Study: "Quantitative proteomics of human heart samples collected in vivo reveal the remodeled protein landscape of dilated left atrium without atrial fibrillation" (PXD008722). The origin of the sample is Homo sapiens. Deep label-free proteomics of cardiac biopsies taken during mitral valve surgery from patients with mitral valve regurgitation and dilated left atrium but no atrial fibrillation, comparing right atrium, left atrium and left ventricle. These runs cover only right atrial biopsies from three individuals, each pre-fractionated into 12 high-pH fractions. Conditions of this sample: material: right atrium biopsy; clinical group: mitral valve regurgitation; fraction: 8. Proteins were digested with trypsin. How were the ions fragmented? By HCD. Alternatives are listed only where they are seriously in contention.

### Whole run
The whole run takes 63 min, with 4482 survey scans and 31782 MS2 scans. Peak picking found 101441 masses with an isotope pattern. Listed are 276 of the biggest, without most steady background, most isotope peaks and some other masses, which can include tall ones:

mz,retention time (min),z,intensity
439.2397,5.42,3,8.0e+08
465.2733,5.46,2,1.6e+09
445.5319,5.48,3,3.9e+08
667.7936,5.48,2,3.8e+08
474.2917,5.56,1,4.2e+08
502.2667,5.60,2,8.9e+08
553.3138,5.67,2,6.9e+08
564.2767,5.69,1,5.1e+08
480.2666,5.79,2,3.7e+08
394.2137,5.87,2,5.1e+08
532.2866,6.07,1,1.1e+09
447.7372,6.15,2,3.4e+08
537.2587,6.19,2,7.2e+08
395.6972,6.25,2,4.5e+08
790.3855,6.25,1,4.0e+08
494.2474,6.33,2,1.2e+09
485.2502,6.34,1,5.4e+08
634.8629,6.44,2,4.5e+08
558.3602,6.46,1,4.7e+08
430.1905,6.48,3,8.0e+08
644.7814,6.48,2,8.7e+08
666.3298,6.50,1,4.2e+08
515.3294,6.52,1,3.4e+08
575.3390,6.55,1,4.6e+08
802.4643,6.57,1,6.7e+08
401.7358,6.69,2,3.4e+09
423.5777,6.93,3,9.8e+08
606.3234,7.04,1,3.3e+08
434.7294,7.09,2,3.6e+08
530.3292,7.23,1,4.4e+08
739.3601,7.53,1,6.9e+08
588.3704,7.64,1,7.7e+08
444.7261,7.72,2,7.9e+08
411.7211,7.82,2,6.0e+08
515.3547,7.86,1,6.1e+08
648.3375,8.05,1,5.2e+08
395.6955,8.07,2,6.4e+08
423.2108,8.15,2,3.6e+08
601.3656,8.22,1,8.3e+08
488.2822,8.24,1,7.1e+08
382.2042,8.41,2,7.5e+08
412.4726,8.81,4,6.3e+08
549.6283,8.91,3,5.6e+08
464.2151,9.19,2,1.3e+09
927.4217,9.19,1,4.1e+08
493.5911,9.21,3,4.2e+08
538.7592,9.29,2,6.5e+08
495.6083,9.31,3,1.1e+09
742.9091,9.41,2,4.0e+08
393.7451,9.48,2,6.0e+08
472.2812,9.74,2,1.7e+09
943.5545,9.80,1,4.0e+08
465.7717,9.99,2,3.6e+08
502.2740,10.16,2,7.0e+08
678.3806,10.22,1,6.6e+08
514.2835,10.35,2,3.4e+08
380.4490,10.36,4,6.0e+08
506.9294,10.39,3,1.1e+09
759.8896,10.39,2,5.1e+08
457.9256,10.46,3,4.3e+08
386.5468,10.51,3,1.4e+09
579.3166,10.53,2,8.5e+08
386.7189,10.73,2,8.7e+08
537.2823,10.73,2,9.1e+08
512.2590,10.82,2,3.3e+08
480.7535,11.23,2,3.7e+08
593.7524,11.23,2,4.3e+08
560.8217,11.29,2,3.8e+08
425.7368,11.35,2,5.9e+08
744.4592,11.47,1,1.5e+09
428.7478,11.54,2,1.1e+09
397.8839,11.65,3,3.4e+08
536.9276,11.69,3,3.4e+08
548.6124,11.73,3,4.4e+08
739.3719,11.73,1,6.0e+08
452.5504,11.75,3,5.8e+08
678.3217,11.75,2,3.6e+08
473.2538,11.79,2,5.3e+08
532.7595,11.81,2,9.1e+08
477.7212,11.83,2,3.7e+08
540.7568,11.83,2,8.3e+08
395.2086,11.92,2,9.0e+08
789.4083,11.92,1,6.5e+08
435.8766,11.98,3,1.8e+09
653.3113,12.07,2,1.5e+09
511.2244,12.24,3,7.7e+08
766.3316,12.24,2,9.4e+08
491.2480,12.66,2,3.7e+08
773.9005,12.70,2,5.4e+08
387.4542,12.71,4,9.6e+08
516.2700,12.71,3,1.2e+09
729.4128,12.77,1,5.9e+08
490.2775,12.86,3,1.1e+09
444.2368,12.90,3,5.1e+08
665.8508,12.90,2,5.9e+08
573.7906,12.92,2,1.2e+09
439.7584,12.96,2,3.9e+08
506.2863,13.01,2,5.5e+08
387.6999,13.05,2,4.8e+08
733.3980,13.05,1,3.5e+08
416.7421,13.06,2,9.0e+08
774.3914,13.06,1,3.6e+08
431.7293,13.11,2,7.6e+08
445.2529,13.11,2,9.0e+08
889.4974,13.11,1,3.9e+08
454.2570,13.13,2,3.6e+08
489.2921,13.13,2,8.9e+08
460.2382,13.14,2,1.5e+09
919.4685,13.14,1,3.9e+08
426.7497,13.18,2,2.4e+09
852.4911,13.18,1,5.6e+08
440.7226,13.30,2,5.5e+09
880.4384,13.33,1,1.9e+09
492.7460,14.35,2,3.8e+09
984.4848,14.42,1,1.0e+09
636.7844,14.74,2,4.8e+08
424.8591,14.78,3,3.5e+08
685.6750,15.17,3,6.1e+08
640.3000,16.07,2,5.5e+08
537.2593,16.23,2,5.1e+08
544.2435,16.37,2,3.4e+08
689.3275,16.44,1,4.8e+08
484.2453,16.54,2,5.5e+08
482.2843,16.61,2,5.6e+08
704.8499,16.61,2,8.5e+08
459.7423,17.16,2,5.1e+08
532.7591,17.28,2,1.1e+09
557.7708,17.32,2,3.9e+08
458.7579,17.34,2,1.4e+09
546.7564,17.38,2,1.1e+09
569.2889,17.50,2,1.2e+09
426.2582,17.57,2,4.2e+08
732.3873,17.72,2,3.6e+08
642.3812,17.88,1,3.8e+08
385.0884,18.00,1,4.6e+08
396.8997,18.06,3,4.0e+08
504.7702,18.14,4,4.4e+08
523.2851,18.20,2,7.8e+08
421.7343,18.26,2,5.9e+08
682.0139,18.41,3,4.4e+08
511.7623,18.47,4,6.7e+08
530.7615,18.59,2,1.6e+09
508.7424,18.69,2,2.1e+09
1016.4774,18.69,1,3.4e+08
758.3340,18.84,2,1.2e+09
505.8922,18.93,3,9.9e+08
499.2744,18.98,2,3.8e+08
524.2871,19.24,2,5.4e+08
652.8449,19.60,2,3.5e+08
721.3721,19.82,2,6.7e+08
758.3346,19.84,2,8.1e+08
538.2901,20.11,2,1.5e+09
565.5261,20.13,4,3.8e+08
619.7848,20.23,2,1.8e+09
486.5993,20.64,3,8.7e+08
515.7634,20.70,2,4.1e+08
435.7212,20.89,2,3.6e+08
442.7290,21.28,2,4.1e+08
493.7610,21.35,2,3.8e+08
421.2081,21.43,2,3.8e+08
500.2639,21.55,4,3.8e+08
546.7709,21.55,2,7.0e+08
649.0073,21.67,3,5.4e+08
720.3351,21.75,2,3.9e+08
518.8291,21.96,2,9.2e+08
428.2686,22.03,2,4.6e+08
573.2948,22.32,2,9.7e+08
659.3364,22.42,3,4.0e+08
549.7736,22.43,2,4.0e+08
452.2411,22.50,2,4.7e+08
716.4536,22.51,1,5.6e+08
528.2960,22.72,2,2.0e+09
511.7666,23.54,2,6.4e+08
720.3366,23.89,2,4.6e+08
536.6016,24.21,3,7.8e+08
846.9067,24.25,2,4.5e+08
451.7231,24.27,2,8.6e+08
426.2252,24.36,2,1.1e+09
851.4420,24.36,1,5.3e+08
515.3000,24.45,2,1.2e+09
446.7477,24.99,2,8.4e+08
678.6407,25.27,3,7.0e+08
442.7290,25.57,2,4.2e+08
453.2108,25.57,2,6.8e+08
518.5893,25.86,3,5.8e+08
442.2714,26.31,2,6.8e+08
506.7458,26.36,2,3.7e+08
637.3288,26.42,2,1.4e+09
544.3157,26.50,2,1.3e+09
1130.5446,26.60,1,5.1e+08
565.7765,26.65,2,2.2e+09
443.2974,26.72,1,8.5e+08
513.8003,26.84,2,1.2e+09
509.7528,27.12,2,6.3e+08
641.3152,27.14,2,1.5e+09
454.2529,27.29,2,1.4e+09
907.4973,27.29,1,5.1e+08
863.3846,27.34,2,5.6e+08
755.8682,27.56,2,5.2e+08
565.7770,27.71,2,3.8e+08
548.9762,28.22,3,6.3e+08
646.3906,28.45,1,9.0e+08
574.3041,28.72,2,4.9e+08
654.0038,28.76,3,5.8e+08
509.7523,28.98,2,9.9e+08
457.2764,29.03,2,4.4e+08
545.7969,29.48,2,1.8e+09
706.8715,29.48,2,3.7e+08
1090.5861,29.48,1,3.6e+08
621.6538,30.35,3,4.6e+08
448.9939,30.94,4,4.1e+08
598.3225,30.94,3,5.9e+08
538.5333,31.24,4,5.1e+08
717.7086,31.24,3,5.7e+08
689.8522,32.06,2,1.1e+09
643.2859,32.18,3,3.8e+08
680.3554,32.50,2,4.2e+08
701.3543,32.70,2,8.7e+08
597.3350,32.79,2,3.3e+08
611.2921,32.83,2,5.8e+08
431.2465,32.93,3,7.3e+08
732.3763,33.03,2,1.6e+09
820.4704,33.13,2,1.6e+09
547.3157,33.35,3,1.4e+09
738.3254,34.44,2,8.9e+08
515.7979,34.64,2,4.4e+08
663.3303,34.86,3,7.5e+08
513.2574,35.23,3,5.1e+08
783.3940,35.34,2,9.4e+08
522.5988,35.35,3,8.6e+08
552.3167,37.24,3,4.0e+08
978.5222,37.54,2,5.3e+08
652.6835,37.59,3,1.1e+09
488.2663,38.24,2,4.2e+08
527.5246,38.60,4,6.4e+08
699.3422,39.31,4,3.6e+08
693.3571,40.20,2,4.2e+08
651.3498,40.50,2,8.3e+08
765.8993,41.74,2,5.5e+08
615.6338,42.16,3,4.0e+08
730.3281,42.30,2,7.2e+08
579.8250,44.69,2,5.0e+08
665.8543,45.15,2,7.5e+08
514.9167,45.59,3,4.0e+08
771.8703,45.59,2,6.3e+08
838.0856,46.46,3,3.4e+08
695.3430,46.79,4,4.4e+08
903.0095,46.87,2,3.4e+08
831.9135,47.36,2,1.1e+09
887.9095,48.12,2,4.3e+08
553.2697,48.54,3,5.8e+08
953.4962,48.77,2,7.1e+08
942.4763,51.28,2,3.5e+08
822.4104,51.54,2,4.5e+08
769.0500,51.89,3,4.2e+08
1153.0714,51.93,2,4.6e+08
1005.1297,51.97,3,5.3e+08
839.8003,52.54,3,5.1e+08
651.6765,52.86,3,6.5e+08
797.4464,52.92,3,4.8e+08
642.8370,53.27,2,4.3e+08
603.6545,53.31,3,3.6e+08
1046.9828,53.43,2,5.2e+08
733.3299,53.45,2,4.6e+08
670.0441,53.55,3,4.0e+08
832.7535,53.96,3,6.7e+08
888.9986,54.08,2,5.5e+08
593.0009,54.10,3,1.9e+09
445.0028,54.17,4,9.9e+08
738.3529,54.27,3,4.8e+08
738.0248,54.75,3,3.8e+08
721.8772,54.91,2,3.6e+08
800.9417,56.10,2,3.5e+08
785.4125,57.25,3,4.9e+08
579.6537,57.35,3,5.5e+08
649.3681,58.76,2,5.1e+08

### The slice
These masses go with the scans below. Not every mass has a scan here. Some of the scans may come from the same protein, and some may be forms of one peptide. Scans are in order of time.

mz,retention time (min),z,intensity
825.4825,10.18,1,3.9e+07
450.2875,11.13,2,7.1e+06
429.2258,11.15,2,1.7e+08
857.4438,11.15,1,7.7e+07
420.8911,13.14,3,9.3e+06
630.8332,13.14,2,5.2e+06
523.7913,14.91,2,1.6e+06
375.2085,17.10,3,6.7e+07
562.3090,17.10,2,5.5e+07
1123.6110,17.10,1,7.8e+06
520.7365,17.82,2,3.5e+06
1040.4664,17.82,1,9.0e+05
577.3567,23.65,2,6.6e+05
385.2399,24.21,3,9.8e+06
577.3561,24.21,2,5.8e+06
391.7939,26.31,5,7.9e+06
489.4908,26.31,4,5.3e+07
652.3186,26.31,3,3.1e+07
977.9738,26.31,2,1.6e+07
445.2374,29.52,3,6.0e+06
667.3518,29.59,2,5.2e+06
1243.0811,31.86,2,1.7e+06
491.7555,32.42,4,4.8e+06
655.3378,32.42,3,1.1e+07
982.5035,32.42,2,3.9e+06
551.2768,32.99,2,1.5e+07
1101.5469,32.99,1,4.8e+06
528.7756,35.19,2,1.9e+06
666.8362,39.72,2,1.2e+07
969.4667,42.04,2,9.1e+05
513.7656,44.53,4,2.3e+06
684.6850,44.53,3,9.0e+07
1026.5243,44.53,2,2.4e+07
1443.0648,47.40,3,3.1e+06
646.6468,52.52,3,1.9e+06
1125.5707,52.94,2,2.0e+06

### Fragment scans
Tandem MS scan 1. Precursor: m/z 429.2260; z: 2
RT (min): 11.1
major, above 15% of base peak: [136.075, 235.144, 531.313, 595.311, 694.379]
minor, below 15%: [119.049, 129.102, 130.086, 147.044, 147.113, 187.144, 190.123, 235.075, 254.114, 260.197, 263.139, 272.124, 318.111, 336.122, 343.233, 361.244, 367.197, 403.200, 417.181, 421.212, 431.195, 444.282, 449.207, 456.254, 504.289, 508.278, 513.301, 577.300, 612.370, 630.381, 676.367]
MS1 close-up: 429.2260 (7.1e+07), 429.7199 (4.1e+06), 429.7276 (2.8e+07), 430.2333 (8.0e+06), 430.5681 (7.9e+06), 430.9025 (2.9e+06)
Ion assignments: 129.102 y_1-H2O, 130.086 y_1-NH3, 136.075 Imm-Y, 147.113 y_1, 235.075 int. SM(ox), 235.144 a_2, 260.197 y_2, 263.139 b_2, 318.111 int. SM(ox)T-H2O, 336.122 int. SM(ox)T, 343.233 y_3-H2O, 361.244 y_3, 444.282 y_4-CH4SO, 449.207 int. SM(ox)TI, 508.278 y_4, 531.313 y_5-CH4SO, 577.300 y_5-H2O, 595.311 y_5, 630.381 y_6-CH4SO, 676.367 y_6-H2O, 694.379 y_6
First choice: YVSM(ox)TIK
Confidence in the match: confident
Protein: Myomesin-2 (MYOM2, P54296)

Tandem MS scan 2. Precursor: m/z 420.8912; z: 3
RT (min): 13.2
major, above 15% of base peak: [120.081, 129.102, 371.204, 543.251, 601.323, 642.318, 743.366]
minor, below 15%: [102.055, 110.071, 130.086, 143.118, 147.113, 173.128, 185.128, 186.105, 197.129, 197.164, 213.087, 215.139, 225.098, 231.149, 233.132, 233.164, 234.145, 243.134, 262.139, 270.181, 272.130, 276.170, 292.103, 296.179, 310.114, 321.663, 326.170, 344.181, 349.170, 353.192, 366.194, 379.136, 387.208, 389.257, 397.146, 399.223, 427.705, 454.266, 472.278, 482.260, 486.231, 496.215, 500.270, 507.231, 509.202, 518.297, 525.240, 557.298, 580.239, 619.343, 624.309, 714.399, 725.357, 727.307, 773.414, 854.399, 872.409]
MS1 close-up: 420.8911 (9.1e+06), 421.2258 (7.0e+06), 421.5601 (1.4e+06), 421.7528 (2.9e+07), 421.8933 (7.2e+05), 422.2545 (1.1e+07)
Ion assignments: 102.055 Imm-E, 110.071 Imm-H, 120.081 Imm-F, 129.102 y_1-H2O, 130.086 y_1-NH3, 147.113 y_1, 186.105 y_3^2, 215.139 int. IE-CO, 225.098 int. HS, 234.145 y_2, 243.134 int. IE, 272.130 y_5^2, 276.170 b_2, 310.114 int. GDH, 321.663 y_6^2, 326.170 int. IET-H2O, 344.181 int. IET, 353.192 y_3-H2O, 371.204 y_3, 389.257 b_3, 397.146 int. GDHS, 427.705 y_8-H2O^2, 472.278 int. KIET, 486.231 y_4, 518.297 b_4, 525.240 y_5-H2O, 543.251 y_5, 557.298 y_10^2, 619.343 b_5, 624.309 y_6-H2O, 642.318 y_6, 725.357 y_7-H2O, 743.366 y_7, 854.399 y_8-H2O, 872.409 y_8
First choice: FKIETVGDHSK
Confidence in the match: confident
Protein: Myomesin-2 (MYOM2, P54296)

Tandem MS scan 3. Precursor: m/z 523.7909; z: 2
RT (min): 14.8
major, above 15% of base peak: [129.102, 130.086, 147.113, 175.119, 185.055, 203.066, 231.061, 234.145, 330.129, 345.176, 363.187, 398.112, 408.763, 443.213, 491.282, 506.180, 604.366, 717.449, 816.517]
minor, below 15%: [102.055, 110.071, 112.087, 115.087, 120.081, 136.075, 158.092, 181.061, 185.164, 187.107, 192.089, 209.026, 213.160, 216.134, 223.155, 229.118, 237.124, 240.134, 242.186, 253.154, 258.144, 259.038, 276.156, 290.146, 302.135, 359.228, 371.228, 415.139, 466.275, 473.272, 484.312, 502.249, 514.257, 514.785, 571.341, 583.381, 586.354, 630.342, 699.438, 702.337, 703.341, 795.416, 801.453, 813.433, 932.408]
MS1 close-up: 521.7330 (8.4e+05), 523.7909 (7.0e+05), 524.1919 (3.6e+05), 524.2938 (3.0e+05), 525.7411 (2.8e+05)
Ion assignments: 102.055 Imm-E, 129.102 y_1-H2O, 130.086 y_1-NH3, 147.113 y_1, 185.164 int. VL-CO, 203.066 a_2, 213.160 int. VL, 216.134 y_2-H2O, 231.061 b_2, 234.145 y_2, 240.134 int. KE-H2O, 242.186 int. LK, 258.144 int. KE, 302.135 a_3, 330.129 b_3, 345.176 y_3-H2O, 359.228 y_6^2, 363.187 y_3, 371.228 int. LKE, 408.763 y_7^2, 443.213 b_4, 466.275 y_8^2, 473.272 y_4-H2O, 484.312 int. LLKE, 491.282 y_4, 514.785 precursor-H2O^2, 586.354 y_5-H2O, 604.366 y_5, 699.438 y_6-H2O, 717.449 y_6, 795.416 b_7-H2O, 813.433 b_7, 816.517 y_7
First choice: DDVLLKESK
Confidence in the match: confident
Protein: Myomesin-2 (MYOM2, P54296)

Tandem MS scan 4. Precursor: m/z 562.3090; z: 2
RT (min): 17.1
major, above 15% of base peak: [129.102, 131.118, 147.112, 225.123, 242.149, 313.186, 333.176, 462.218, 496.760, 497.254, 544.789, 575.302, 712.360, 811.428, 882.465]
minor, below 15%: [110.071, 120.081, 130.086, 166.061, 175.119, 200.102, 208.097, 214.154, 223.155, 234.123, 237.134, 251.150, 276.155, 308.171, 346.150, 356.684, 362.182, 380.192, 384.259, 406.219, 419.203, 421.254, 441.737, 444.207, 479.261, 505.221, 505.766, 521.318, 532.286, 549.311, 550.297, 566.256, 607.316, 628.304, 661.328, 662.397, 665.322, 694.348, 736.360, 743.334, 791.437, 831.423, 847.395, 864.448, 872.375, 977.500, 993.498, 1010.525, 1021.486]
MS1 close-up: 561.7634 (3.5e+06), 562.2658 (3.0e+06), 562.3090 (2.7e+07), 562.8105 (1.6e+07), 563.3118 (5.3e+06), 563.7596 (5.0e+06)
Ion assignments: 110.071 Imm-H, 129.102 y_1-H2O, 130.086 y_1-NH3, 147.112 y_1, 200.102 int. QA, 214.154 a_2, 223.155 int. HL-CO, 225.123 b_2-NH3, 237.134 int. VH, 242.149 b_2, 251.150 int. HL, 276.155 y_2, 308.171 int. AVH, 313.186 b_3, 333.176 y_3, 356.684 y_6^2, 362.182 int. HLE-H2O, 380.192 int. HLE, 406.219 y_7^2, 421.254 int. AVHL, 441.737 y_8^2, 444.207 y_4-H2O, 462.218 y_4, 479.261 int. VHLE, 496.760 y_9-H2O^2, 497.254 y_9-NH3^2, 505.766 y_9^2, 521.318 a_5, 532.286 b_5-NH3, 549.311 b_5, 575.302 y_5, 662.397 b_6, 694.348 y_6-H2O, 712.360 y_6, 791.437 b_7, 811.428 y_7, 864.448 y_8-H2O, 882.465 y_8, 977.500 b_9, 993.498 y_9-NH3, 1010.525 y_9
First choice: LQAVHLEGEK
Confidence in the match: confident
Protein: Myomesin-2 (MYOM2, P54296)

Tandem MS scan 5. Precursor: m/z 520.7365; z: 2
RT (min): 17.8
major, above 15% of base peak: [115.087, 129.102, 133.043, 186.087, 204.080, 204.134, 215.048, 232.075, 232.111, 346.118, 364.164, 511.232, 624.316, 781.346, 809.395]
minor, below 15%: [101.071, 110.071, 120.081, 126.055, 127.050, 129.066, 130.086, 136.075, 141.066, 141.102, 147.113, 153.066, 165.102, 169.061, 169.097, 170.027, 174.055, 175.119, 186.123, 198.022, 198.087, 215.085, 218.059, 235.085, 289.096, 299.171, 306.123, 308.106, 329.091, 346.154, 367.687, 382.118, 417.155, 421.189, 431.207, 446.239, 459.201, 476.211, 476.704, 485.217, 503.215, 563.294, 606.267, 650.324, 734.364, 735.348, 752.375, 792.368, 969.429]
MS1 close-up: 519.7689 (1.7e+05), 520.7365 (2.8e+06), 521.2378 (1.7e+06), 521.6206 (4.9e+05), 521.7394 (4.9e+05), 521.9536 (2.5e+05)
Ion assignments: 101.071 Imm-Q, 120.081 Imm-F, 129.102 y_1-H2O, 130.086 y_1-NH3, 133.043 Imm-C(cam), 147.113 y_1, 186.087 int. GQ, 186.123 y_2-H2O, 204.080 a_2, 204.134 y_2, 218.059 int. C(cam)G, 232.075 b_2, 289.096 b_3, 299.171 int. GQI, 308.106 int. FC(cam), 346.118 int. C(cam)GQ, 346.154 y_3-H2O, 364.164 y_3, 417.155 b_4, 421.189 int. IFC(cam), 446.239 int. GQIF, 459.201 int. C(cam)GQI, 476.704 y_8-NH3^2, 485.217 y_8^2, 511.232 y_4, 624.316 y_5, 735.348 y_6-NH3, 752.375 y_6, 792.368 y_7-NH3, 809.395 y_7, 969.429 y_8
First choice: AC(cam)GQIFC(cam)GK
Confidence in the match: confident
Protein: Hepatocyte growth factor-regulated tyrosine kinase substrate (HGS, O14964)

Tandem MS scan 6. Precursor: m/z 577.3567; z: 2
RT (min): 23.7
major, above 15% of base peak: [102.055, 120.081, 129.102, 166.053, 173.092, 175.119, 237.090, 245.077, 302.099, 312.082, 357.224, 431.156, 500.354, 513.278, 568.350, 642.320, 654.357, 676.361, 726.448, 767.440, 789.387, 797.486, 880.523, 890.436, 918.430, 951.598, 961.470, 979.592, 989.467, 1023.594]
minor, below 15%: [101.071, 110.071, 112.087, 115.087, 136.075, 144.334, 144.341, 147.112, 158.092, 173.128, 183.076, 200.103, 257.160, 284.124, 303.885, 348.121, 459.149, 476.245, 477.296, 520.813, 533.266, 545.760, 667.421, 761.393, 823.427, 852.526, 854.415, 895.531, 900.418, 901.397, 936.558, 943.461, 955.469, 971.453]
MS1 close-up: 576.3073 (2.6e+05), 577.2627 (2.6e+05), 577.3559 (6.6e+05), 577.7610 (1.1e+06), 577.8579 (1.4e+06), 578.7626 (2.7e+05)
Ion assignments: 102.055 Imm-E, 112.087 Imm-R-NH3, 158.092 y_1-NH3, 173.128 a_2, 175.119 y_1, 257.160 y_2-NH3, 357.224 b_3, 477.296 y_8^2, 500.354 y_4, 520.813 y_9^2, 568.350 precursor-H2O^2, 654.357 b_6, 726.448 y_6, 767.440 b_7, 797.486 y_7, 852.526 a_8, 880.523 b_8, 936.558 y_8-NH3, 951.598 a_9, 979.592 b_9, 1023.594 y_9-NH3
First choice: ISRAPEILVR
Confidence in the match: confident
Protein: Myomesin-2 (MYOM2, P54296)

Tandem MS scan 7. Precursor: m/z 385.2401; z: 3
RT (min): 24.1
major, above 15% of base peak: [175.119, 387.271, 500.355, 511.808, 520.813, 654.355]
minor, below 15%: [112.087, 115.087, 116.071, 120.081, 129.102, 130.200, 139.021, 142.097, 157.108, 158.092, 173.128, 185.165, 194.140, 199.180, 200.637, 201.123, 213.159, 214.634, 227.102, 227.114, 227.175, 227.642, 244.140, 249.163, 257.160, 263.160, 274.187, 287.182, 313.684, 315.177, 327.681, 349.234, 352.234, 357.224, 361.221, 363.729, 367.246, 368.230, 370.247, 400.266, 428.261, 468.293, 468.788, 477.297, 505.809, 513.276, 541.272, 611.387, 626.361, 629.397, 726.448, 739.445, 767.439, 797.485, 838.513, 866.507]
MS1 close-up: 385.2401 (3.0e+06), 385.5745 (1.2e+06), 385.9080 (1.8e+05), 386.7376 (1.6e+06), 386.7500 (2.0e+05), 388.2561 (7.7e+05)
Same neutral mass as scan 6, at another charge and at about the same time. Shared peaks include that scan's b_6, b_7, y_1, y_4, y_6, y_7, y_8^2 and y_9^2.
Ion assignments: 112.087 Imm-R-NH3, 157.108 y_1-H2O, 158.092 y_1-NH3, 173.128 a_2, 175.119 y_1, 185.165 int. LV-CO, 194.140 y_3^2, 199.180 int. IL-CO, 201.123 b_2, 213.159 int. LV, 214.634 b_4^2, 227.102 int. PE, 227.175 int. IL, 244.140 int. SR, 257.160 y_2-NH3, 263.160 b_5^2, 274.187 y_2, 315.177 int. SRA, 327.681 b_6^2, 357.224 b_3, 363.729 y_6^2, 370.247 y_3-NH3, 387.271 y_3, 400.266 a_4, 428.261 b_4, 468.293 y_8-H2O^2, 468.788 y_8-NH3^2, 477.297 y_8^2, 500.355 y_4, 511.808 y_9-H2O^2, 520.813 y_9^2, 611.387 y_5-H2O, 626.361 a_6, 629.397 y_5, 654.355 b_6, 726.448 y_6, 739.445 a_7, 767.439 b_7, 797.485 y_7
First choice: ISRAPEILVR
Confidence in the match: confident
Protein: Myomesin-2 (MYOM2, P54296)

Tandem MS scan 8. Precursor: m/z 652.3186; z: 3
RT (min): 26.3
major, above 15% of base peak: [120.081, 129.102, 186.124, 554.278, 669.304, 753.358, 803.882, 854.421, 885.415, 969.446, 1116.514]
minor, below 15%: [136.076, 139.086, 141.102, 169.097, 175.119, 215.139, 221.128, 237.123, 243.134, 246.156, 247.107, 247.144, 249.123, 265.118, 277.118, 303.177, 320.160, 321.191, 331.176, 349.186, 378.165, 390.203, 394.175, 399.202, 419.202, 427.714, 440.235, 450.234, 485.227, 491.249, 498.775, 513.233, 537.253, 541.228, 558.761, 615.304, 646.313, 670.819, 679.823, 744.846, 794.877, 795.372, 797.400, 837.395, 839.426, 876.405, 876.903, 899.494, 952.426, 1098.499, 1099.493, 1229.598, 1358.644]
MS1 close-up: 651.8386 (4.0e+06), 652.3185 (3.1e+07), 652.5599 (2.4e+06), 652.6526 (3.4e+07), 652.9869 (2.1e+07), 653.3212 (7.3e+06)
Ion assignments: 120.081 Imm-F, 136.076 Imm-Y, 169.097 b_2-NH3, 175.119 y_1, 186.124 b_2, 215.139 int. EI-CO, 221.128 int. TF-CO, 237.123 int. YT-CO, 243.134 int. EI, 247.107 int. YT-H2O, 249.123 int. TF, 265.118 int. YT, 277.118 int. FE, 303.177 y_2, 321.191 a_3, 331.176 b_3-H2O, 349.186 b_3, 378.165 int. TFE, 390.203 int. FEI, 399.202 y_6^2, 419.202 y_7-NH3^2, 427.714 y_7^2, 440.235 y_3, 450.234 b_4, 485.227 y_8^2, 491.249 int. TFEI, 537.253 y_4-NH3, 541.228 int. YTFE, 554.278 y_4, 558.761 y_9^2, 615.304 y_10^2, 646.313 precursor-H2O^3, 669.304 y_5, 670.819 y_11-H2O^2, 679.823 y_11^2, 744.846 y_12-NH3^2, 753.358 y_12^2, 794.877 y_13-H2O^2, 795.372 y_13-NH3^2, 797.400 y_6, 803.882 y_13^2, 837.395 y_7-NH3, 839.426 b_7, 854.421 y_7, 876.405 y_14-H2O^2, 876.903 y_14-NH3^2, 885.415 y_14^2, 952.426 y_8-NH3, 969.446 y_8, 1098.499 y_9-H2O, 1099.493 y_9-NH3, 1116.514 y_9, 1229.598 y_10, 1358.644 y_11
First choice: GKYTFEIFDGKDNHQR
Confidence in the match: confident
Protein: Myomesin-2 (MYOM2, P54296)

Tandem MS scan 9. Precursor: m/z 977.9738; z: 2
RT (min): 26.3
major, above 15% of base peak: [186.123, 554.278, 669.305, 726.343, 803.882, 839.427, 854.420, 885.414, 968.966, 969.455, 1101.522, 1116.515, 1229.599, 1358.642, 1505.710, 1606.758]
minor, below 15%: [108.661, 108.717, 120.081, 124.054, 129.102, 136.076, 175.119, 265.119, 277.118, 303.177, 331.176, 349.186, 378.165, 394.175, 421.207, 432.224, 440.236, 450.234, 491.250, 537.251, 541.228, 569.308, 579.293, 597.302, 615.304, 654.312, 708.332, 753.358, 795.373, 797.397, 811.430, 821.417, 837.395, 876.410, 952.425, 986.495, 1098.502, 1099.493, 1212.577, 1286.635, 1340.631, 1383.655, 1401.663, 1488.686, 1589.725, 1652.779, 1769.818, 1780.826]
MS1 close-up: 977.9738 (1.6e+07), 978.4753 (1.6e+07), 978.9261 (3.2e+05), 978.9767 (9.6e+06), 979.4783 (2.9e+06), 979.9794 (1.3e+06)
The same neutral mass as scan 8, at another charge and at about the same time. Shared peaks include that scan's y_8, y_9, y_10, y_10^2, y_11, y_12^2, y_13^2 and y_14^2.
Ion assignments: 120.081 Imm-F, 136.076 Imm-Y, 175.119 y_1, 186.123 b_2, 265.119 int. YT, 277.118 int. FE, 303.177 y_2, 331.176 b_3-H2O, 349.186 b_3, 378.165 int. TFE, 432.224 b_4-H2O, 440.236 y_3, 450.234 b_4, 491.250 int. TFEI, 537.251 y_4-NH3, 541.228 int. YTFE, 554.278 y_4, 569.308 a_5, 579.293 b_5-H2O, 597.302 b_5, 615.304 y_10^2, 669.305 y_5, 708.332 b_6-H2O, 726.343 b_6, 753.358 y_12^2, 795.373 y_13-NH3^2, 797.397 y_6, 803.882 y_13^2, 811.430 a_7, 821.417 b_7-H2O, 837.395 y_7-NH3, 839.427 b_7, 854.420 y_7, 876.410 y_14-H2O^2, 885.414 y_14^2, 952.425 y_8-NH3, 968.966 precursor-H2O^2, 969.455 y_8, 986.495 b_8, 1098.502 y_9-H2O, 1099.493 y_9-NH3, 1101.522 b_9, 1116.515 y_9, 1212.577 y_10-NH3, 1229.599 y_10, 1286.635 b_11, 1340.631 y_11-H2O, 1358.642 y_11, 1383.655 b_12-H2O, 1401.663 b_12, 1488.686 y_12-NH3, 1505.710 y_12, 1589.725 y_13-NH3, 1606.758 y_13, 1652.779 b_14, 1769.818 y_14, 1780.826 b_15
First choice: GKYTFEIFDGKDNHQR
Confidence in the match: confident
Protein: Myomesin-2 (MYOM2, P54296)

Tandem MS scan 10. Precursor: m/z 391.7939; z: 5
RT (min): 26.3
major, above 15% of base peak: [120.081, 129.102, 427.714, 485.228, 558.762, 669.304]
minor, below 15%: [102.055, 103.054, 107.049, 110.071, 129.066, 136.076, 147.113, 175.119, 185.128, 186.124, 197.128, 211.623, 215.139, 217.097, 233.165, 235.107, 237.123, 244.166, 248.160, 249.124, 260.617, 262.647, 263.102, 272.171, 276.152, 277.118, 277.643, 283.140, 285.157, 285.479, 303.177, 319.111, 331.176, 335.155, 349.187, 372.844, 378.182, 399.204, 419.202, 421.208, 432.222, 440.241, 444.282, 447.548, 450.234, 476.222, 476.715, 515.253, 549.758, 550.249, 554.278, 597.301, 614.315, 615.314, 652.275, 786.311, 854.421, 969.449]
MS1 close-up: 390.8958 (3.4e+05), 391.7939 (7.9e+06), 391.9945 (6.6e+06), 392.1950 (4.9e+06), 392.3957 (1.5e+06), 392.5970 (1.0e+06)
The same neutral mass as scan 9, in a different charge state and at about the same time. Recurring here: that scan's b_4, b_5, y_1, y_2, y_4, y_5, y_7 and y_8.
Ion assignments: 102.055 Imm-E, 110.071 Imm-H, 120.081 Imm-F, 136.076 Imm-Y, 175.119 y_1, 186.124 b_2, 235.107 int. FD-CO, 249.124 int. TF, 263.102 int. FD, 277.118 int. FE, 277.643 y_4^2, 285.479 y_7^3, 303.177 y_2, 331.176 b_3-H2O, 335.155 y_5^2, 349.187 b_3, 372.844 y_9^3, 399.204 y_6^2, 419.202 y_7-NH3^2, 427.714 y_7^2, 432.222 b_4-H2O, 450.234 b_4, 476.222 y_8-H2O^2, 476.715 y_8-NH3^2, 485.228 y_8^2, 549.758 y_9-H2O^2, 550.249 y_9-NH3^2, 554.278 y_4, 558.762 y_9^2, 597.301 b_5, 652.275 y_5-NH3, 669.304 y_5, 854.421 y_7, 969.449 y_8
First choice: GKYTFEIFDGKDNHQR
Confidence in the match: confident
Protein: Myomesin-2 (MYOM2, P54296)

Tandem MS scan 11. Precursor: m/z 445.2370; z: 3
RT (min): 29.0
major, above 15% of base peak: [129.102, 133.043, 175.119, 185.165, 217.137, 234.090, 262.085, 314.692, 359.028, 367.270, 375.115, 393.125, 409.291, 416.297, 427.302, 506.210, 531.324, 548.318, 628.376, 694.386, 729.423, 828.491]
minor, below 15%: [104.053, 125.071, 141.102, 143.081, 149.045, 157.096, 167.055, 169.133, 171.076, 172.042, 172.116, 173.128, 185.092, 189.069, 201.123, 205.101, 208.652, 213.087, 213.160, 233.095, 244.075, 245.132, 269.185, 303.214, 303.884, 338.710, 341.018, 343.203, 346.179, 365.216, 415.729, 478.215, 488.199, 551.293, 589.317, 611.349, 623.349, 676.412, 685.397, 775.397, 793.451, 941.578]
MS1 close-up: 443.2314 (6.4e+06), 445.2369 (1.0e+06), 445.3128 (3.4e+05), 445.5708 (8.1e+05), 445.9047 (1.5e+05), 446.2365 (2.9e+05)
Ion assignments: 104.053 Imm-M, 133.043 a_1, 173.128 int. VT-CO, 175.119 y_1, 185.092 int. PD-CO, 185.165 int. LV-CO, 201.123 int. VT, 205.101 int. TM-CO, 208.652 y_3^2, 213.087 int. PD, 213.160 int. LV, 217.137 int. ML-CO, 233.095 int. TM, 234.090 a_2, 244.075 b_2-H2O, 245.132 int. ML, 262.085 b_2, 303.214 y_2, 314.692 y_5^2, 346.179 int. TML, 365.216 y_6^2, 375.115 b_3-H2O, 393.125 b_3, 416.297 y_3, 478.215 a_4, 488.199 b_4-H2O, 506.210 b_4, 531.324 y_4, 611.349 y_5-NH3, 628.376 y_5, 729.423 y_6, 828.491 y_7, 941.578 y_8
First choice: C(cam)TMLVTPDLKR
Confidence in the match: confident
Protein: Myomesin-2 (MYOM2, P54296)

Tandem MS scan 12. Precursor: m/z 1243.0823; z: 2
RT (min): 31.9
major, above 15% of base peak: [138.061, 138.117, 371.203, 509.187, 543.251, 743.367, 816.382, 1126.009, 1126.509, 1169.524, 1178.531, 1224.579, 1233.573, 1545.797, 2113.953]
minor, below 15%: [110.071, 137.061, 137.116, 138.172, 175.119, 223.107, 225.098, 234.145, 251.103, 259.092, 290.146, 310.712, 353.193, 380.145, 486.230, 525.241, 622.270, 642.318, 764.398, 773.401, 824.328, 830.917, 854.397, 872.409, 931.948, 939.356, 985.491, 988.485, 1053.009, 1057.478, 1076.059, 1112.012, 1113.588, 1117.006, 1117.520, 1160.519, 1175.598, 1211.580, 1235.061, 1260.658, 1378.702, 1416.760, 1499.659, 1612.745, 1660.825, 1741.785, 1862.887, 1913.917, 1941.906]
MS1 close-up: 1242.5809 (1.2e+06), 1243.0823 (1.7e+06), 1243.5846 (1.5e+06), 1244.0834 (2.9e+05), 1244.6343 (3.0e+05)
Ion assignments: 110.071 Imm-H, 223.107 a_2, 225.098 int. HS, 234.145 y_2, 251.103 b_2, 259.092 int. EE, 353.193 y_3-H2O, 371.203 y_3, 380.145 b_3, 486.230 y_4, 509.187 b_4, 525.241 y_5-H2O, 543.251 y_5, 622.270 b_5, 642.318 y_6, 743.367 y_7, 764.398 y_13-H2O^2, 773.401 y_13^2, 824.328 b_7, 830.917 y_14^2, 854.397 y_8-H2O, 872.409 y_8, 931.948 y_16^2, 939.356 b_8, 985.491 y_9, 988.485 y_17^2, 1053.009 y_18^2, 1057.478 b_18^2, 1113.588 y_10, 1117.006 b_19-H2O^2, 1126.009 b_19^2, 1126.509 b_19^2+i, 1160.519 b_20-H2O^2, 1169.524 b_20^2, 1233.573 precursor-H2O^2, 1260.658 y_11, 1416.760 y_12, 1499.659 b_12, 1545.797 y_13, 1612.745 b_13, 1660.825 y_14, 1741.785 b_14, 1862.887 y_16, 1913.917 a_16, 1941.906 b_16, 2113.953 b_18
First choice: SYEEISDDERFKIETVGDHSK via the M+1 peak
Confidence in the match: confident
Protein: Myomesin-2 (MYOM2, P54296)

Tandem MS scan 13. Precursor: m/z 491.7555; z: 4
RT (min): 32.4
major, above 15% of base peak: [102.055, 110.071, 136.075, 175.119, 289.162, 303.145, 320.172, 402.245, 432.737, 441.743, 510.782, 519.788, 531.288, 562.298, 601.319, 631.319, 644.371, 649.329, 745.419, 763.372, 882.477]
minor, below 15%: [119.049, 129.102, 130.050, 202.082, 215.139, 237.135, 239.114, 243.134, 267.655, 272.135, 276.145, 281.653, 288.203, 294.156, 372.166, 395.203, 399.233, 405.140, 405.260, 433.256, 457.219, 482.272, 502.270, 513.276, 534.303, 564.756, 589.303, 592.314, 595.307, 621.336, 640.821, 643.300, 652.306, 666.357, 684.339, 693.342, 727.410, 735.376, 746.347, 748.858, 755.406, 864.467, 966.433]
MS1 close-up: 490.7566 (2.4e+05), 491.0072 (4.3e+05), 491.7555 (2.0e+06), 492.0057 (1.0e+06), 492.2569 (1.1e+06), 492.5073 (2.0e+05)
Ion assignments: 102.055 Imm-E, 110.071 Imm-H, 136.075 Imm-Y, 175.119 y_1, 202.082 int. SN, 215.139 int. TL, 237.135 int. VH, 239.114 int. HT, 243.134 int. IE, 272.135 y_2-NH3, 281.653 b_4^2, 289.162 y_2, 294.156 int. GVH, 303.145 b_2-NH3, 320.172 b_2, 395.203 int. GVHT, 399.233 int. RIE, 402.245 y_3, 405.260 a_3, 432.737 y_7-H2O^2, 433.256 b_3, 441.743 y_7^2, 457.219 int. YGVH, 482.272 y_8-H2O^2, 510.782 y_9-H2O^2, 513.276 y_4-H2O, 519.788 y_9^2, 531.288 y_4, 534.303 a_4, 562.298 b_4, 592.314 y_10-H2O^2, 601.319 y_10^2, 621.336 a_5, 631.319 b_5-H2O, 644.371 y_5, 649.329 b_5, 652.306 b_11-NH3^2, 693.342 y_12-NH3^2, 727.410 y_6-H2O, 735.376 a_6, 745.419 y_6, 746.347 b_6-NH3, 763.372 b_6, 864.467 y_7-H2O, 882.477 y_7, 966.433 b_8-NH3
First choice: YRIESNYGVHTLEINR
Confidence in the match: confident
Protein: Myomesin-2 (MYOM2, P54296)

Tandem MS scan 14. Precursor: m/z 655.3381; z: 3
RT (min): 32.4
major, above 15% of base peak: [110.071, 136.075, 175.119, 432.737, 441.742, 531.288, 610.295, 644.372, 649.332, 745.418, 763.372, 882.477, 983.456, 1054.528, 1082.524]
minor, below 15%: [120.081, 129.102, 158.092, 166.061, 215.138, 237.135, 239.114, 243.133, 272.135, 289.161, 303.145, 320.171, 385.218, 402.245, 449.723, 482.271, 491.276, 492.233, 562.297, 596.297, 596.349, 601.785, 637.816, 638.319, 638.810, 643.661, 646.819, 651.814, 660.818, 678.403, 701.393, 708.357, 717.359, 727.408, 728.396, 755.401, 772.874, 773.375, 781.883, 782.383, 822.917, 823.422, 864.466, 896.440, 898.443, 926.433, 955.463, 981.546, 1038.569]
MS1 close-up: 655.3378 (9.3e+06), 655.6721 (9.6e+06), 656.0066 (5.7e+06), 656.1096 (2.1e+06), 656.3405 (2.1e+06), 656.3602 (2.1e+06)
Same neutral mass as scan 13, in a different charge state and at about the same time. Shared peaks include that scan's y_1, y_2, y_3, y_4, y_5, y_6, y_7 and y_7^2.
Ion assignments: 110.071 Imm-H, 136.075 Imm-Y, 158.092 y_1-NH3, 175.119 y_1, 215.138 int. TL, 237.135 int. VH, 239.114 int. HT, 243.133 int. IE, 272.135 y_2-NH3, 289.161 y_2, 303.145 b_2-NH3, 320.171 b_2, 385.218 y_3-NH3, 402.245 y_3, 432.737 y_7-H2O^2, 441.742 y_7^2, 482.271 y_8-H2O^2, 491.276 y_8^2, 492.233 b_8^2, 531.288 y_4, 562.297 b_4, 601.785 b_10-NH3^2, 610.295 b_10^2, 644.372 y_5, 649.332 b_5, 651.814 b_11-H2O^2, 660.818 b_11^2, 708.357 b_12-H2O^2, 717.359 b_12^2, 727.408 y_6-H2O, 728.396 y_6-NH3, 745.418 y_6, 763.372 b_6, 772.874 b_13-H2O^2, 773.375 b_13-NH3^2, 781.883 b_13^2, 782.383 b_13^2+i, 822.917 y_14^2, 823.422 y_14^2+i, 864.466 y_7-H2O, 882.477 y_7, 898.443 a_7, 926.433 b_7, 955.463 a_8, 981.546 y_8, 983.456 b_8, 1038.569 y_9, 1054.528 a_9, 1082.524 b_9
First choice: YRIESNYGVHTLEINR
Confidence in the match: confident
Protein: Myomesin-2 (MYOM2, P54296)

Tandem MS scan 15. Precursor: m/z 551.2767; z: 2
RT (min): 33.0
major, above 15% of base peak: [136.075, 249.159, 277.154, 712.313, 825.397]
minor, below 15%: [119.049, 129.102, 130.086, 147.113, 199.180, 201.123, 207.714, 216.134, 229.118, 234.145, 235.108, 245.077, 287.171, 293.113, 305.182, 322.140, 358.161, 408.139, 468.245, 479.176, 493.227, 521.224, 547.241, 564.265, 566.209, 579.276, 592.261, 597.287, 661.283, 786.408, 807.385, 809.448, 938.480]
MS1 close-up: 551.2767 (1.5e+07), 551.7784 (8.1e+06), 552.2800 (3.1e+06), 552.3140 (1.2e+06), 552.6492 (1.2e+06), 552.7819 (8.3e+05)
Ion assignments: 129.102 y_1-H2O, 130.086 y_1-NH3, 136.075 Imm-Y, 147.113 y_1, 201.123 int. LD-CO, 216.134 y_2-H2O, 229.118 int. LD, 234.145 y_2, 235.108 int. YA, 245.077 int. DE, 249.159 a_2, 277.154 b_2, 287.171 y_3-H2O, 293.113 int. EY, 305.182 y_3, 322.140 int. YAS, 358.161 int. LDE, 408.139 int. DEY, 468.245 y_4, 479.176 int. DEYA, 521.224 int. LDEY, 579.276 y_5-H2O, 597.287 y_5, 712.313 y_6, 807.385 y_7-H2O, 825.397 y_7, 938.480 y_8
First choice: YLLDEYASK
Confidence in the match: confident
Protein: Myomesin-2 (MYOM2, P54296)

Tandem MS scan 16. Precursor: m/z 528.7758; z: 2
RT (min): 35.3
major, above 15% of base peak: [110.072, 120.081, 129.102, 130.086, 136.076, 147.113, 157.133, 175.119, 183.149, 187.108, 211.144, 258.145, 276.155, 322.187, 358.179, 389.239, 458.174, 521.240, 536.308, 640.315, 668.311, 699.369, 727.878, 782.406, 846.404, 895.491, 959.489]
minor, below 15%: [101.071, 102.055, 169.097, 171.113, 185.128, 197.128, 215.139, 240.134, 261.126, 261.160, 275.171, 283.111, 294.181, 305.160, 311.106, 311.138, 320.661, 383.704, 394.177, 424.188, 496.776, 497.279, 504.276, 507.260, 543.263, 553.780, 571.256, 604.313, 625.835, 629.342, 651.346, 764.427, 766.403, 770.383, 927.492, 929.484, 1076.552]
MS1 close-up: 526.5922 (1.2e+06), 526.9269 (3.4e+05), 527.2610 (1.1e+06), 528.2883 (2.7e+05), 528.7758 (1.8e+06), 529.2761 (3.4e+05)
Ion assignments: 102.055 Imm-E, 120.081 Imm-F, 129.102 y_1-H2O, 130.086 y_1-NH3, 136.076 Imm-Y, 147.113 y_1, 183.149 a_2, 211.144 b_2, 258.145 y_2-H2O, 261.126 int. LM(ox), 261.160 int. FI, 276.155 y_2, 283.111 int. M(ox)Y-CO, 294.181 b_3-CH4SO, 311.106 int. M(ox)Y, 311.138 int. YF, 358.179 b_3, 389.239 y_3, 424.188 int. LM(ox)Y, 458.174 int. M(ox)YF, 496.776 precursor-CH4SO^2, 497.279 precursor-CH4SO^2+i, 521.240 b_4, 536.308 y_4, 571.256 int. LM(ox)YF, 604.313 b_5-CH4SO, 640.315 a_5, 668.311 b_5, 699.369 y_5, 782.406 y_6-CH4SO, 846.404 y_6, 895.491 y_7-CH4SO, 959.489 y_7
First choice: PLM(ox)YFIEK
Confidence in the match: confident
Protein: Myomesin-2 (MYOM2, P54296)

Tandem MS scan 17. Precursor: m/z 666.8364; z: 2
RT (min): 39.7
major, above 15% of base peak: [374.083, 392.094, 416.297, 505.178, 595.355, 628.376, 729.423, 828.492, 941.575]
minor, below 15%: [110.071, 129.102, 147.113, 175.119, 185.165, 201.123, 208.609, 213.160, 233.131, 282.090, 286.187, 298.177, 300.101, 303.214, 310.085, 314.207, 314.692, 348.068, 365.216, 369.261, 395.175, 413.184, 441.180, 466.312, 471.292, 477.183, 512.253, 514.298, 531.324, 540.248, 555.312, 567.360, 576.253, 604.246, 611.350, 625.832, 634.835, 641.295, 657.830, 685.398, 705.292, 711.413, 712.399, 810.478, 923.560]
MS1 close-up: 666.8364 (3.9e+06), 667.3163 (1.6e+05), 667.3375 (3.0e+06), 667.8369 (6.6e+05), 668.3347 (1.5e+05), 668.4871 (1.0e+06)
Compared with scan 11, this peptide measures about 1.03 Da lighter. Recurring here: scan 11's y_3, y_4, y_5, y_5^2, y_6, y_6^2, y_7 and y_8. Moved by the same mass: scan 11's b_3 to 392.094, b_4 to 505.178.
Ion assignments: 175.119 y_1, 185.165 int. LV-CO, 201.123 int. VT, 213.160 int. LV, 286.187 y_2-NH3, 298.177 int. VTP, 303.214 y_2, 314.207 int. LVT, 314.692 y_5^2, 365.216 y_6^2, 374.083 b_3-H2O, 392.094 b_3, 416.297 y_3, 441.180 b_4-CH4SO, 471.292 y_8^2, 477.183 a_4, 505.178 b_4, 514.298 y_4-NH3, 531.324 y_4, 540.248 b_5-CH4SO, 576.253 a_5, 604.246 b_5, 611.350 y_5-NH3, 628.376 y_5, 634.835 precursor-CH4SO^2, 641.295 b_6-CH4SO, 657.830 precursor-H2O^2, 705.292 b_6, 711.413 y_6-H2O, 712.399 y_6-NH3, 729.423 y_6, 810.478 y_7-H2O, 828.492 y_7, 923.560 y_8-H2O, 941.575 y_8
First choice: C(pyrocam)TM(ox)LVTPDLKR
Confidence in the match: leaning
Protein: Myomesin-2 (MYOM2, P54296), if the peptide is right

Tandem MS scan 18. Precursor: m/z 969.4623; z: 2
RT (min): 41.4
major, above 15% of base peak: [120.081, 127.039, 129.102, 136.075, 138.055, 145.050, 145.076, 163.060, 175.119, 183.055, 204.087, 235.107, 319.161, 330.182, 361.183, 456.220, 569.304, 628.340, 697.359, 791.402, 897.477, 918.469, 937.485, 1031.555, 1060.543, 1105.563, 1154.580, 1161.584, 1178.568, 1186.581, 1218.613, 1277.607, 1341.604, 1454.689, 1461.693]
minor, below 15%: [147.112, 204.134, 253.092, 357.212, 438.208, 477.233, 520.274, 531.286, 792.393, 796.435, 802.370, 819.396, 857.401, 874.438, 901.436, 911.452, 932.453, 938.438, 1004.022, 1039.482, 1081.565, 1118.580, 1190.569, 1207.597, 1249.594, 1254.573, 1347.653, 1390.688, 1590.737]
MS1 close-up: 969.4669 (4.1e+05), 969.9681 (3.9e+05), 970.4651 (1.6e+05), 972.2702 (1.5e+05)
Ion assignments: 120.081 Imm-F, 129.102 y_1-H2O, 136.075 Imm-Y, 147.112 y_1, 204.134 y_2, 235.107 b_2, 319.161 y_3, 330.182 b_3-H2O, 438.208 y_4-H2O, 456.220 y_4, 477.233 b_4, 569.304 y_5, 697.359 y_6, 796.435 y_7, 897.477 y_8, 1060.543 y_9, 1161.584 y_10, 1218.613 y_11, 1347.653 y_12, 1461.693 y_13, 1590.737 y_14
First choice: FSIENEGTYTVQIHDGK
Confidence in the match: confident
Protein: Myomesin-2 (MYOM2, P54296)

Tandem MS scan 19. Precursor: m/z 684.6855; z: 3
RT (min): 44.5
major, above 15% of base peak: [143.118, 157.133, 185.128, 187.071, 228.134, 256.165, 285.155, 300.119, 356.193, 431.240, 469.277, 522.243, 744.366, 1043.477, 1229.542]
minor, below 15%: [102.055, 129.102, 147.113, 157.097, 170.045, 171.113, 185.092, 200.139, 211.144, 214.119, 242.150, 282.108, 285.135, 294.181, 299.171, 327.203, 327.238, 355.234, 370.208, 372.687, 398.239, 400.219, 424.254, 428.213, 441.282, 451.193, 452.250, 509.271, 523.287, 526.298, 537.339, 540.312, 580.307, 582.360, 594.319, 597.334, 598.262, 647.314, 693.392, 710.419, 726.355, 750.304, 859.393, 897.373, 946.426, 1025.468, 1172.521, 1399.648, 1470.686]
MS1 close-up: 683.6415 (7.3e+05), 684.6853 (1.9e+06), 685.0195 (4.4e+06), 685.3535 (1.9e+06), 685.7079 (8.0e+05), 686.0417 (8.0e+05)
Ion assignments: 102.055 Imm-E, 129.102 y_1-H2O, 143.118 int. AV-CO, 147.113 y_1, 157.097 int. PS-CO, 157.133 a_2, 171.113 int. AV, 185.092 int. PS, 185.128 b_2, 187.071 int. GE, 200.139 int. NL-CO, 214.119 int. VN, 228.134 int. NL, 242.150 int. AAV, 256.165 b_3, 282.108 int. PSD-H2O, 285.135 int. HF, 285.155 int. AVN, 294.181 y_2, 299.171 int. NLA, 300.119 int. PSD, 327.203 int. VNL, 327.238 a_4, 355.234 b_4, 356.193 int. AAVN, 372.687 y_6^2, 398.239 int. AVNL, 431.240 y_3, 441.282 a_5, 451.193 int. PSEH, 452.250 b_5-NH3, 469.277 b_5, 522.243 y_9^2, 582.360 b_6, 598.262 int. PSEHF, 647.314 y_5, 693.392 b_8-NH3, 710.419 b_8, 726.355 y_6-H2O, 744.366 y_6, 859.393 y_7, 946.426 y_8, 1025.468 y_9-H2O, 1043.477 y_9, 1172.521 y_10, 1229.542 y_11, 1399.648 y_13, 1470.686 y_14
First choice: IAAVNLAGIGEPSDPSEHFK
Confidence in the match: confident
Protein: Myomesin-2 (MYOM2, P54296)

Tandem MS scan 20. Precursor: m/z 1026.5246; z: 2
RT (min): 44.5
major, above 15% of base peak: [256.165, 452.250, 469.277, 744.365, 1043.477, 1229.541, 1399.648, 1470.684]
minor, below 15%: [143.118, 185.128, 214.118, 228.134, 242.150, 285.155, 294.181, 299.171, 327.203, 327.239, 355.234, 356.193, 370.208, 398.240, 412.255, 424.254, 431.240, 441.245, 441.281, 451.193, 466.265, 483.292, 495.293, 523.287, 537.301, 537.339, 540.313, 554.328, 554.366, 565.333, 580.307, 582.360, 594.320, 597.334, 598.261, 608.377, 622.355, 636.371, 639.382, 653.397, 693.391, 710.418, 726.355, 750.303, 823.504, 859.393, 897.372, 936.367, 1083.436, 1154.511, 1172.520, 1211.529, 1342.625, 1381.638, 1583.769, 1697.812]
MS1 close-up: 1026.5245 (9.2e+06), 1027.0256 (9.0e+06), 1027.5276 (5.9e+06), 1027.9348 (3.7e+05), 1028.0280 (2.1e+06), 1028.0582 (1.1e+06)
The same neutral mass as scan 19, in a different charge state and at about the same time. Recurring here: scan 19's y_3, y_6, y_7, y_9, y_10, y_11, y_13 and y_14.
Ion assignments: 185.128 b_2, 214.118 int. VN, 228.134 int. NL, 242.150 int. AAV, 256.165 b_3, 285.155 int. AVN, 294.181 y_2, 299.171 int. NLA, 327.203 int. VNL, 327.239 a_4, 355.234 b_4, 356.193 int. AAVN, 398.240 int. AVNL, 431.240 y_3, 441.281 a_5, 451.193 int. PSEH, 452.250 b_5-NH3, 469.277 b_5, 554.366 a_6, 565.333 b_6-NH3, 582.360 b_6, 598.261 int. PSEHF, 636.371 b_7-NH3, 653.397 b_7, 693.391 b_8-NH3, 710.418 b_8, 726.355 y_6-H2O, 744.365 y_6, 823.504 b_9, 859.393 y_7, 1043.477 y_9, 1154.511 y_10-H2O, 1172.520 y_10, 1211.529 y_11-H2O, 1229.541 y_11, 1342.625 y_12, 1381.638 y_13-H2O, 1399.648 y_13, 1470.684 y_14, 1583.769 y_15, 1697.812 y_16
First choice: IAAVNLAGIGEPSDPSEHFK
Confidence in the match: confident
Protein: Myomesin-2 (MYOM2, P54296)

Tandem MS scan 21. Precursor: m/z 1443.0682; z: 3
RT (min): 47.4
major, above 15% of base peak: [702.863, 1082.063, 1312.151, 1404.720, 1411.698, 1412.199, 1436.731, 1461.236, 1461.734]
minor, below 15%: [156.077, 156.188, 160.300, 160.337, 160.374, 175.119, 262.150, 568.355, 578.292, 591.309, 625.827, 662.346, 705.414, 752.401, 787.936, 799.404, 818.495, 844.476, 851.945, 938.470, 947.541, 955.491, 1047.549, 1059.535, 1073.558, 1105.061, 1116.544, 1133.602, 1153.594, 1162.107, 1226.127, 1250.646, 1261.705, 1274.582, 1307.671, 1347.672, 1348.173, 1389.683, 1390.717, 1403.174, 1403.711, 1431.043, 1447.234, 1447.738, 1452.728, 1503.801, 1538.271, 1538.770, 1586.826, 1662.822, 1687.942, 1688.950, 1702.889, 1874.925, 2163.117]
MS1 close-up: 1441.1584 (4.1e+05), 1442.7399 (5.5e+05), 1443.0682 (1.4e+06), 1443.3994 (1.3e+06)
Ion assignments: 175.119 y_1, 262.150 y_2, 568.355 b_5, 591.309 y_5, 625.827 y_12^2, 662.346 y_6, 702.863 y_14^2, 705.414 b_6, 752.401 y_15^2, 787.936 b_14^2, 799.404 y_7, 818.495 b_7, 844.476 b_15^2, 851.945 y_17^2, 938.470 y_9-NH3, 947.541 b_8, 955.491 y_9, 1047.549 b_18^2, 1105.061 b_19^2, 1116.544 y_22^2, 1133.602 b_10, 1153.594 y_11, 1226.127 b_21^2, 1250.646 y_12, 1261.705 b_11, 1307.671 y_13, 1312.151 b_23^2, 1347.672 b_24^2, 1348.173 b_24^2+i, 1403.174 b_25-NH3^2, 1404.720 y_14, 1411.698 b_25^2, 1412.199 b_25^2+i, 1436.731 precursor-NH3^3, 1452.728 b_26-NH3^2, 1461.236 b_26^2, 1461.734 b_26^2+i, 1538.271 b_28^2, 1538.770 b_28^2+i, 1687.942 b_15, 1688.950 b_15+i, 1702.889 y_17, 1874.925 y_19
First choice: RLQAVHLEGEKEIAIYQDDLEGDAQVPGPPTGVHASEISR via the M+2 peak
Confidence in the match: confident
Protein: Myomesin-2 (MYOM2, P54296)

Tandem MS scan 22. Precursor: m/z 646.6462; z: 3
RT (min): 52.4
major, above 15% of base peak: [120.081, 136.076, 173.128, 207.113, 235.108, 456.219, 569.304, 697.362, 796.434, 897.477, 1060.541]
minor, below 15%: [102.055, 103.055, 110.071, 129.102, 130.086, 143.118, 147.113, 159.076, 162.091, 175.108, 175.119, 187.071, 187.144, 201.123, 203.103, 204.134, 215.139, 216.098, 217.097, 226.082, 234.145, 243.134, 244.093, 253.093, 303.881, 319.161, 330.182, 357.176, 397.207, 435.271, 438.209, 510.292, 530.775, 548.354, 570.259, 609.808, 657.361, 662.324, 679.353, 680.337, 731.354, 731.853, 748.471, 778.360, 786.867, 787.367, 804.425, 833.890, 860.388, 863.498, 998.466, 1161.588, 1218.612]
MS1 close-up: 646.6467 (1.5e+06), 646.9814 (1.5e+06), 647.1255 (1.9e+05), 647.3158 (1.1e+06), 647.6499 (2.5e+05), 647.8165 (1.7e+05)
Same neutral mass as scan 18, in a different charge state, but 11 min later. The peaks in common include scan 18's y_4, y_5, y_6, y_7, y_8, y_9, y_10 and y_11.
Ion assignments: 102.055 Imm-E, 110.071 Imm-H, 120.081 Imm-F, 129.102 y_1-H2O, 130.086 y_1-NH3, 136.076 Imm-Y, 147.113 y_1, 159.076 int. GT, 173.128 int. SI-CO, 187.071 int. EG, 201.123 int. SI, 204.134 y_2, 207.113 a_2, 215.139 int. IE-CO, 216.098 int. EN-CO, 217.097 b_2-H2O, 226.082 int. EN-H2O, 235.108 b_2, 243.134 int. IE, 244.093 int. EN, 253.093 int. HD, 319.161 y_3, 330.182 b_3-H2O, 357.176 int. IEN, 438.209 y_4-H2O, 456.219 y_4, 530.775 y_9^2, 569.304 y_5, 609.808 y_11^2, 679.353 y_6-H2O, 680.337 y_6-NH3, 697.362 y_6, 731.354 y_13^2, 731.853 y_13^2+i, 786.867 y_14-H2O^2, 787.367 y_14-NH3^2, 796.434 y_7, 897.477 y_8, 1060.541 y_9, 1161.588 y_10, 1218.612 y_11
First choice: FSIENEGTYTVQIHDGK
Confidence in the match: confident
Protein: Myomesin-2 (MYOM2, P54296)

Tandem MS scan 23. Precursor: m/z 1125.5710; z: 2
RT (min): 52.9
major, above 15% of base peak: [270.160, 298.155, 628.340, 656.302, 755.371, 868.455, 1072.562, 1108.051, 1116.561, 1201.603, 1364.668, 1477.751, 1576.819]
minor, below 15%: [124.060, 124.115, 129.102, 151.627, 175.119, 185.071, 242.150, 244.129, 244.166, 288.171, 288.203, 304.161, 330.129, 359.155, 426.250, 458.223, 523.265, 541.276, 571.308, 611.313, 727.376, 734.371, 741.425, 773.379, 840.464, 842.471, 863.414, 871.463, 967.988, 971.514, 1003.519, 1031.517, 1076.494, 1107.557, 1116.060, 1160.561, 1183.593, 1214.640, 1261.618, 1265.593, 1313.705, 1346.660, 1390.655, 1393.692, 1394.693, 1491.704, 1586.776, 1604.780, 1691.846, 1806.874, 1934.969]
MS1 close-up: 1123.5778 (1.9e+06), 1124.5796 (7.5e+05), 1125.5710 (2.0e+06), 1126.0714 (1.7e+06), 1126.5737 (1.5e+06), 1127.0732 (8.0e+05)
Ion assignments: 175.119 y_1, 244.129 int. KD, 288.171 a_2, 298.155 b_2-H2O, 304.161 y_2, 330.129 int. DDV, 359.155 int. KDD, 426.250 b_3-H2O, 458.223 int. KDDV, 541.276 b_4-H2O, 611.313 y_5-NH3, 628.340 y_5, 656.302 b_5-H2O, 741.425 y_6, 773.379 b_6, 842.471 y_7, 868.455 b_7-H2O, 967.988 y_16^2, 971.514 y_8, 1031.517 b_8-H2O, 1072.562 y_9, 1116.561 precursor-H2O^2, 1160.561 b_9-H2O, 1183.593 y_10-H2O, 1201.603 y_10, 1261.618 b_10-H2O, 1346.660 y_11-H2O, 1364.668 y_11, 1390.655 b_11-H2O, 1477.751 y_12, 1491.704 b_12-H2O, 1576.819 y_13, 1604.780 b_13-H2O, 1691.846 y_14, 1806.874 y_15, 1934.969 y_16
First choice: W(ox)LKDDVLYETETLPNLER
Confidence in the match: leaning
Protein: Myomesin-2 (MYOM2, P54296), if the peptide is right

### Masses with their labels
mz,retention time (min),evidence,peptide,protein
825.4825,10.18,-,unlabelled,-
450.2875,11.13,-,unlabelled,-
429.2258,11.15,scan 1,YVSM(ox)TIK,MYOM2
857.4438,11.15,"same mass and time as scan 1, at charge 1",YVSM(ox)TIK,MYOM2
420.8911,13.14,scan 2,FKIETVGDHSK,MYOM2
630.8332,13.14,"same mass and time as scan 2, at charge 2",FKIETVGDHSK,MYOM2
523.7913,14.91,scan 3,DDVLLKESK,MYOM2
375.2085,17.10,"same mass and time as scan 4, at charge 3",LQAVHLEGEK,MYOM2
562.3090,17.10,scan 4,LQAVHLEGEK,MYOM2
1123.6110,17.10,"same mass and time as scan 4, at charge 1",LQAVHLEGEK,MYOM2
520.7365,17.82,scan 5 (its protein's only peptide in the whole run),AC(cam)GQIFC(cam)GK,HGS (rests on one peptide)
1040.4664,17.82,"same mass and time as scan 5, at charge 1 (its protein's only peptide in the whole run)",AC(cam)GQIFC(cam)GK,HGS (rests on one peptide)
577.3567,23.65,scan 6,ISRAPEILVR,MYOM2
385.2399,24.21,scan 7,ISRAPEILVR,MYOM2
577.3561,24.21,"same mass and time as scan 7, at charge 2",ISRAPEILVR,MYOM2
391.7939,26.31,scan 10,GKYTFEIFDGKDNHQR,MYOM2
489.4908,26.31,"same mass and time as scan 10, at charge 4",GKYTFEIFDGKDNHQR,MYOM2
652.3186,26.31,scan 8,GKYTFEIFDGKDNHQR,MYOM2
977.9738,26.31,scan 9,GKYTFEIFDGKDNHQR,MYOM2
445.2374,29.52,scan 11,C(cam)TMLVTPDLKR,MYOM2
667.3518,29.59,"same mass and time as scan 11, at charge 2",C(cam)TMLVTPDLKR,MYOM2
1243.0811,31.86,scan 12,SYEEISDDERFKIETVGDHSK via the M+1 peak,MYOM2
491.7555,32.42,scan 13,YRIESNYGVHTLEINR,MYOM2
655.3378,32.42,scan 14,YRIESNYGVHTLEINR,MYOM2
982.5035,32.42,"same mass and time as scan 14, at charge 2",YRIESNYGVHTLEINR,MYOM2
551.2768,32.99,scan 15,YLLDEYASK,MYOM2
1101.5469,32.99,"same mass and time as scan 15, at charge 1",YLLDEYASK,MYOM2
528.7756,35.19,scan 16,PLM(ox)YFIEK,MYOM2
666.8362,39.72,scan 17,C(pyrocam)TM(ox)LVTPDLKR (uncertain),"MYOM2, if the peptide is right"
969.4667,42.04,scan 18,FSIENEGTYTVQIHDGK,MYOM2
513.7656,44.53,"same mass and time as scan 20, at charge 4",IAAVNLAGIGEPSDPSEHFK,MYOM2
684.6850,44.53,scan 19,IAAVNLAGIGEPSDPSEHFK,MYOM2
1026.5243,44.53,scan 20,IAAVNLAGIGEPSDPSEHFK,MYOM2
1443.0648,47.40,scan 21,RLQAVHLEGEKEIAIYQDDLEGDAQVPGPPTGVHASEISR via the M+2 peak,MYOM2
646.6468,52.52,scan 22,FSIENEGTYTVQIHDGK,MYOM2
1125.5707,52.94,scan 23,W(ox)LKDDVLYETETLPNLER (uncertain),"MYOM2, if the peptide is right"

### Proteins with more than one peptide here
- Scans 1, 2, 3, 4, 6, 7, 8, 9, 10, 11, 12, 13, 14, 15, 16, 18, 19, 20, 21 and 22: 14 peptides of Myomesin-2 (MYOM2, P54296). These scans cover residues 27-35, 150-159, 203-218, 299-309, 319-327, 485-524, 541-548, 785-804, 946-966, 1080-1096, 1299-1314 and 1400-1406 of its 1465 residues. Scans 17 and 23 may belong here too.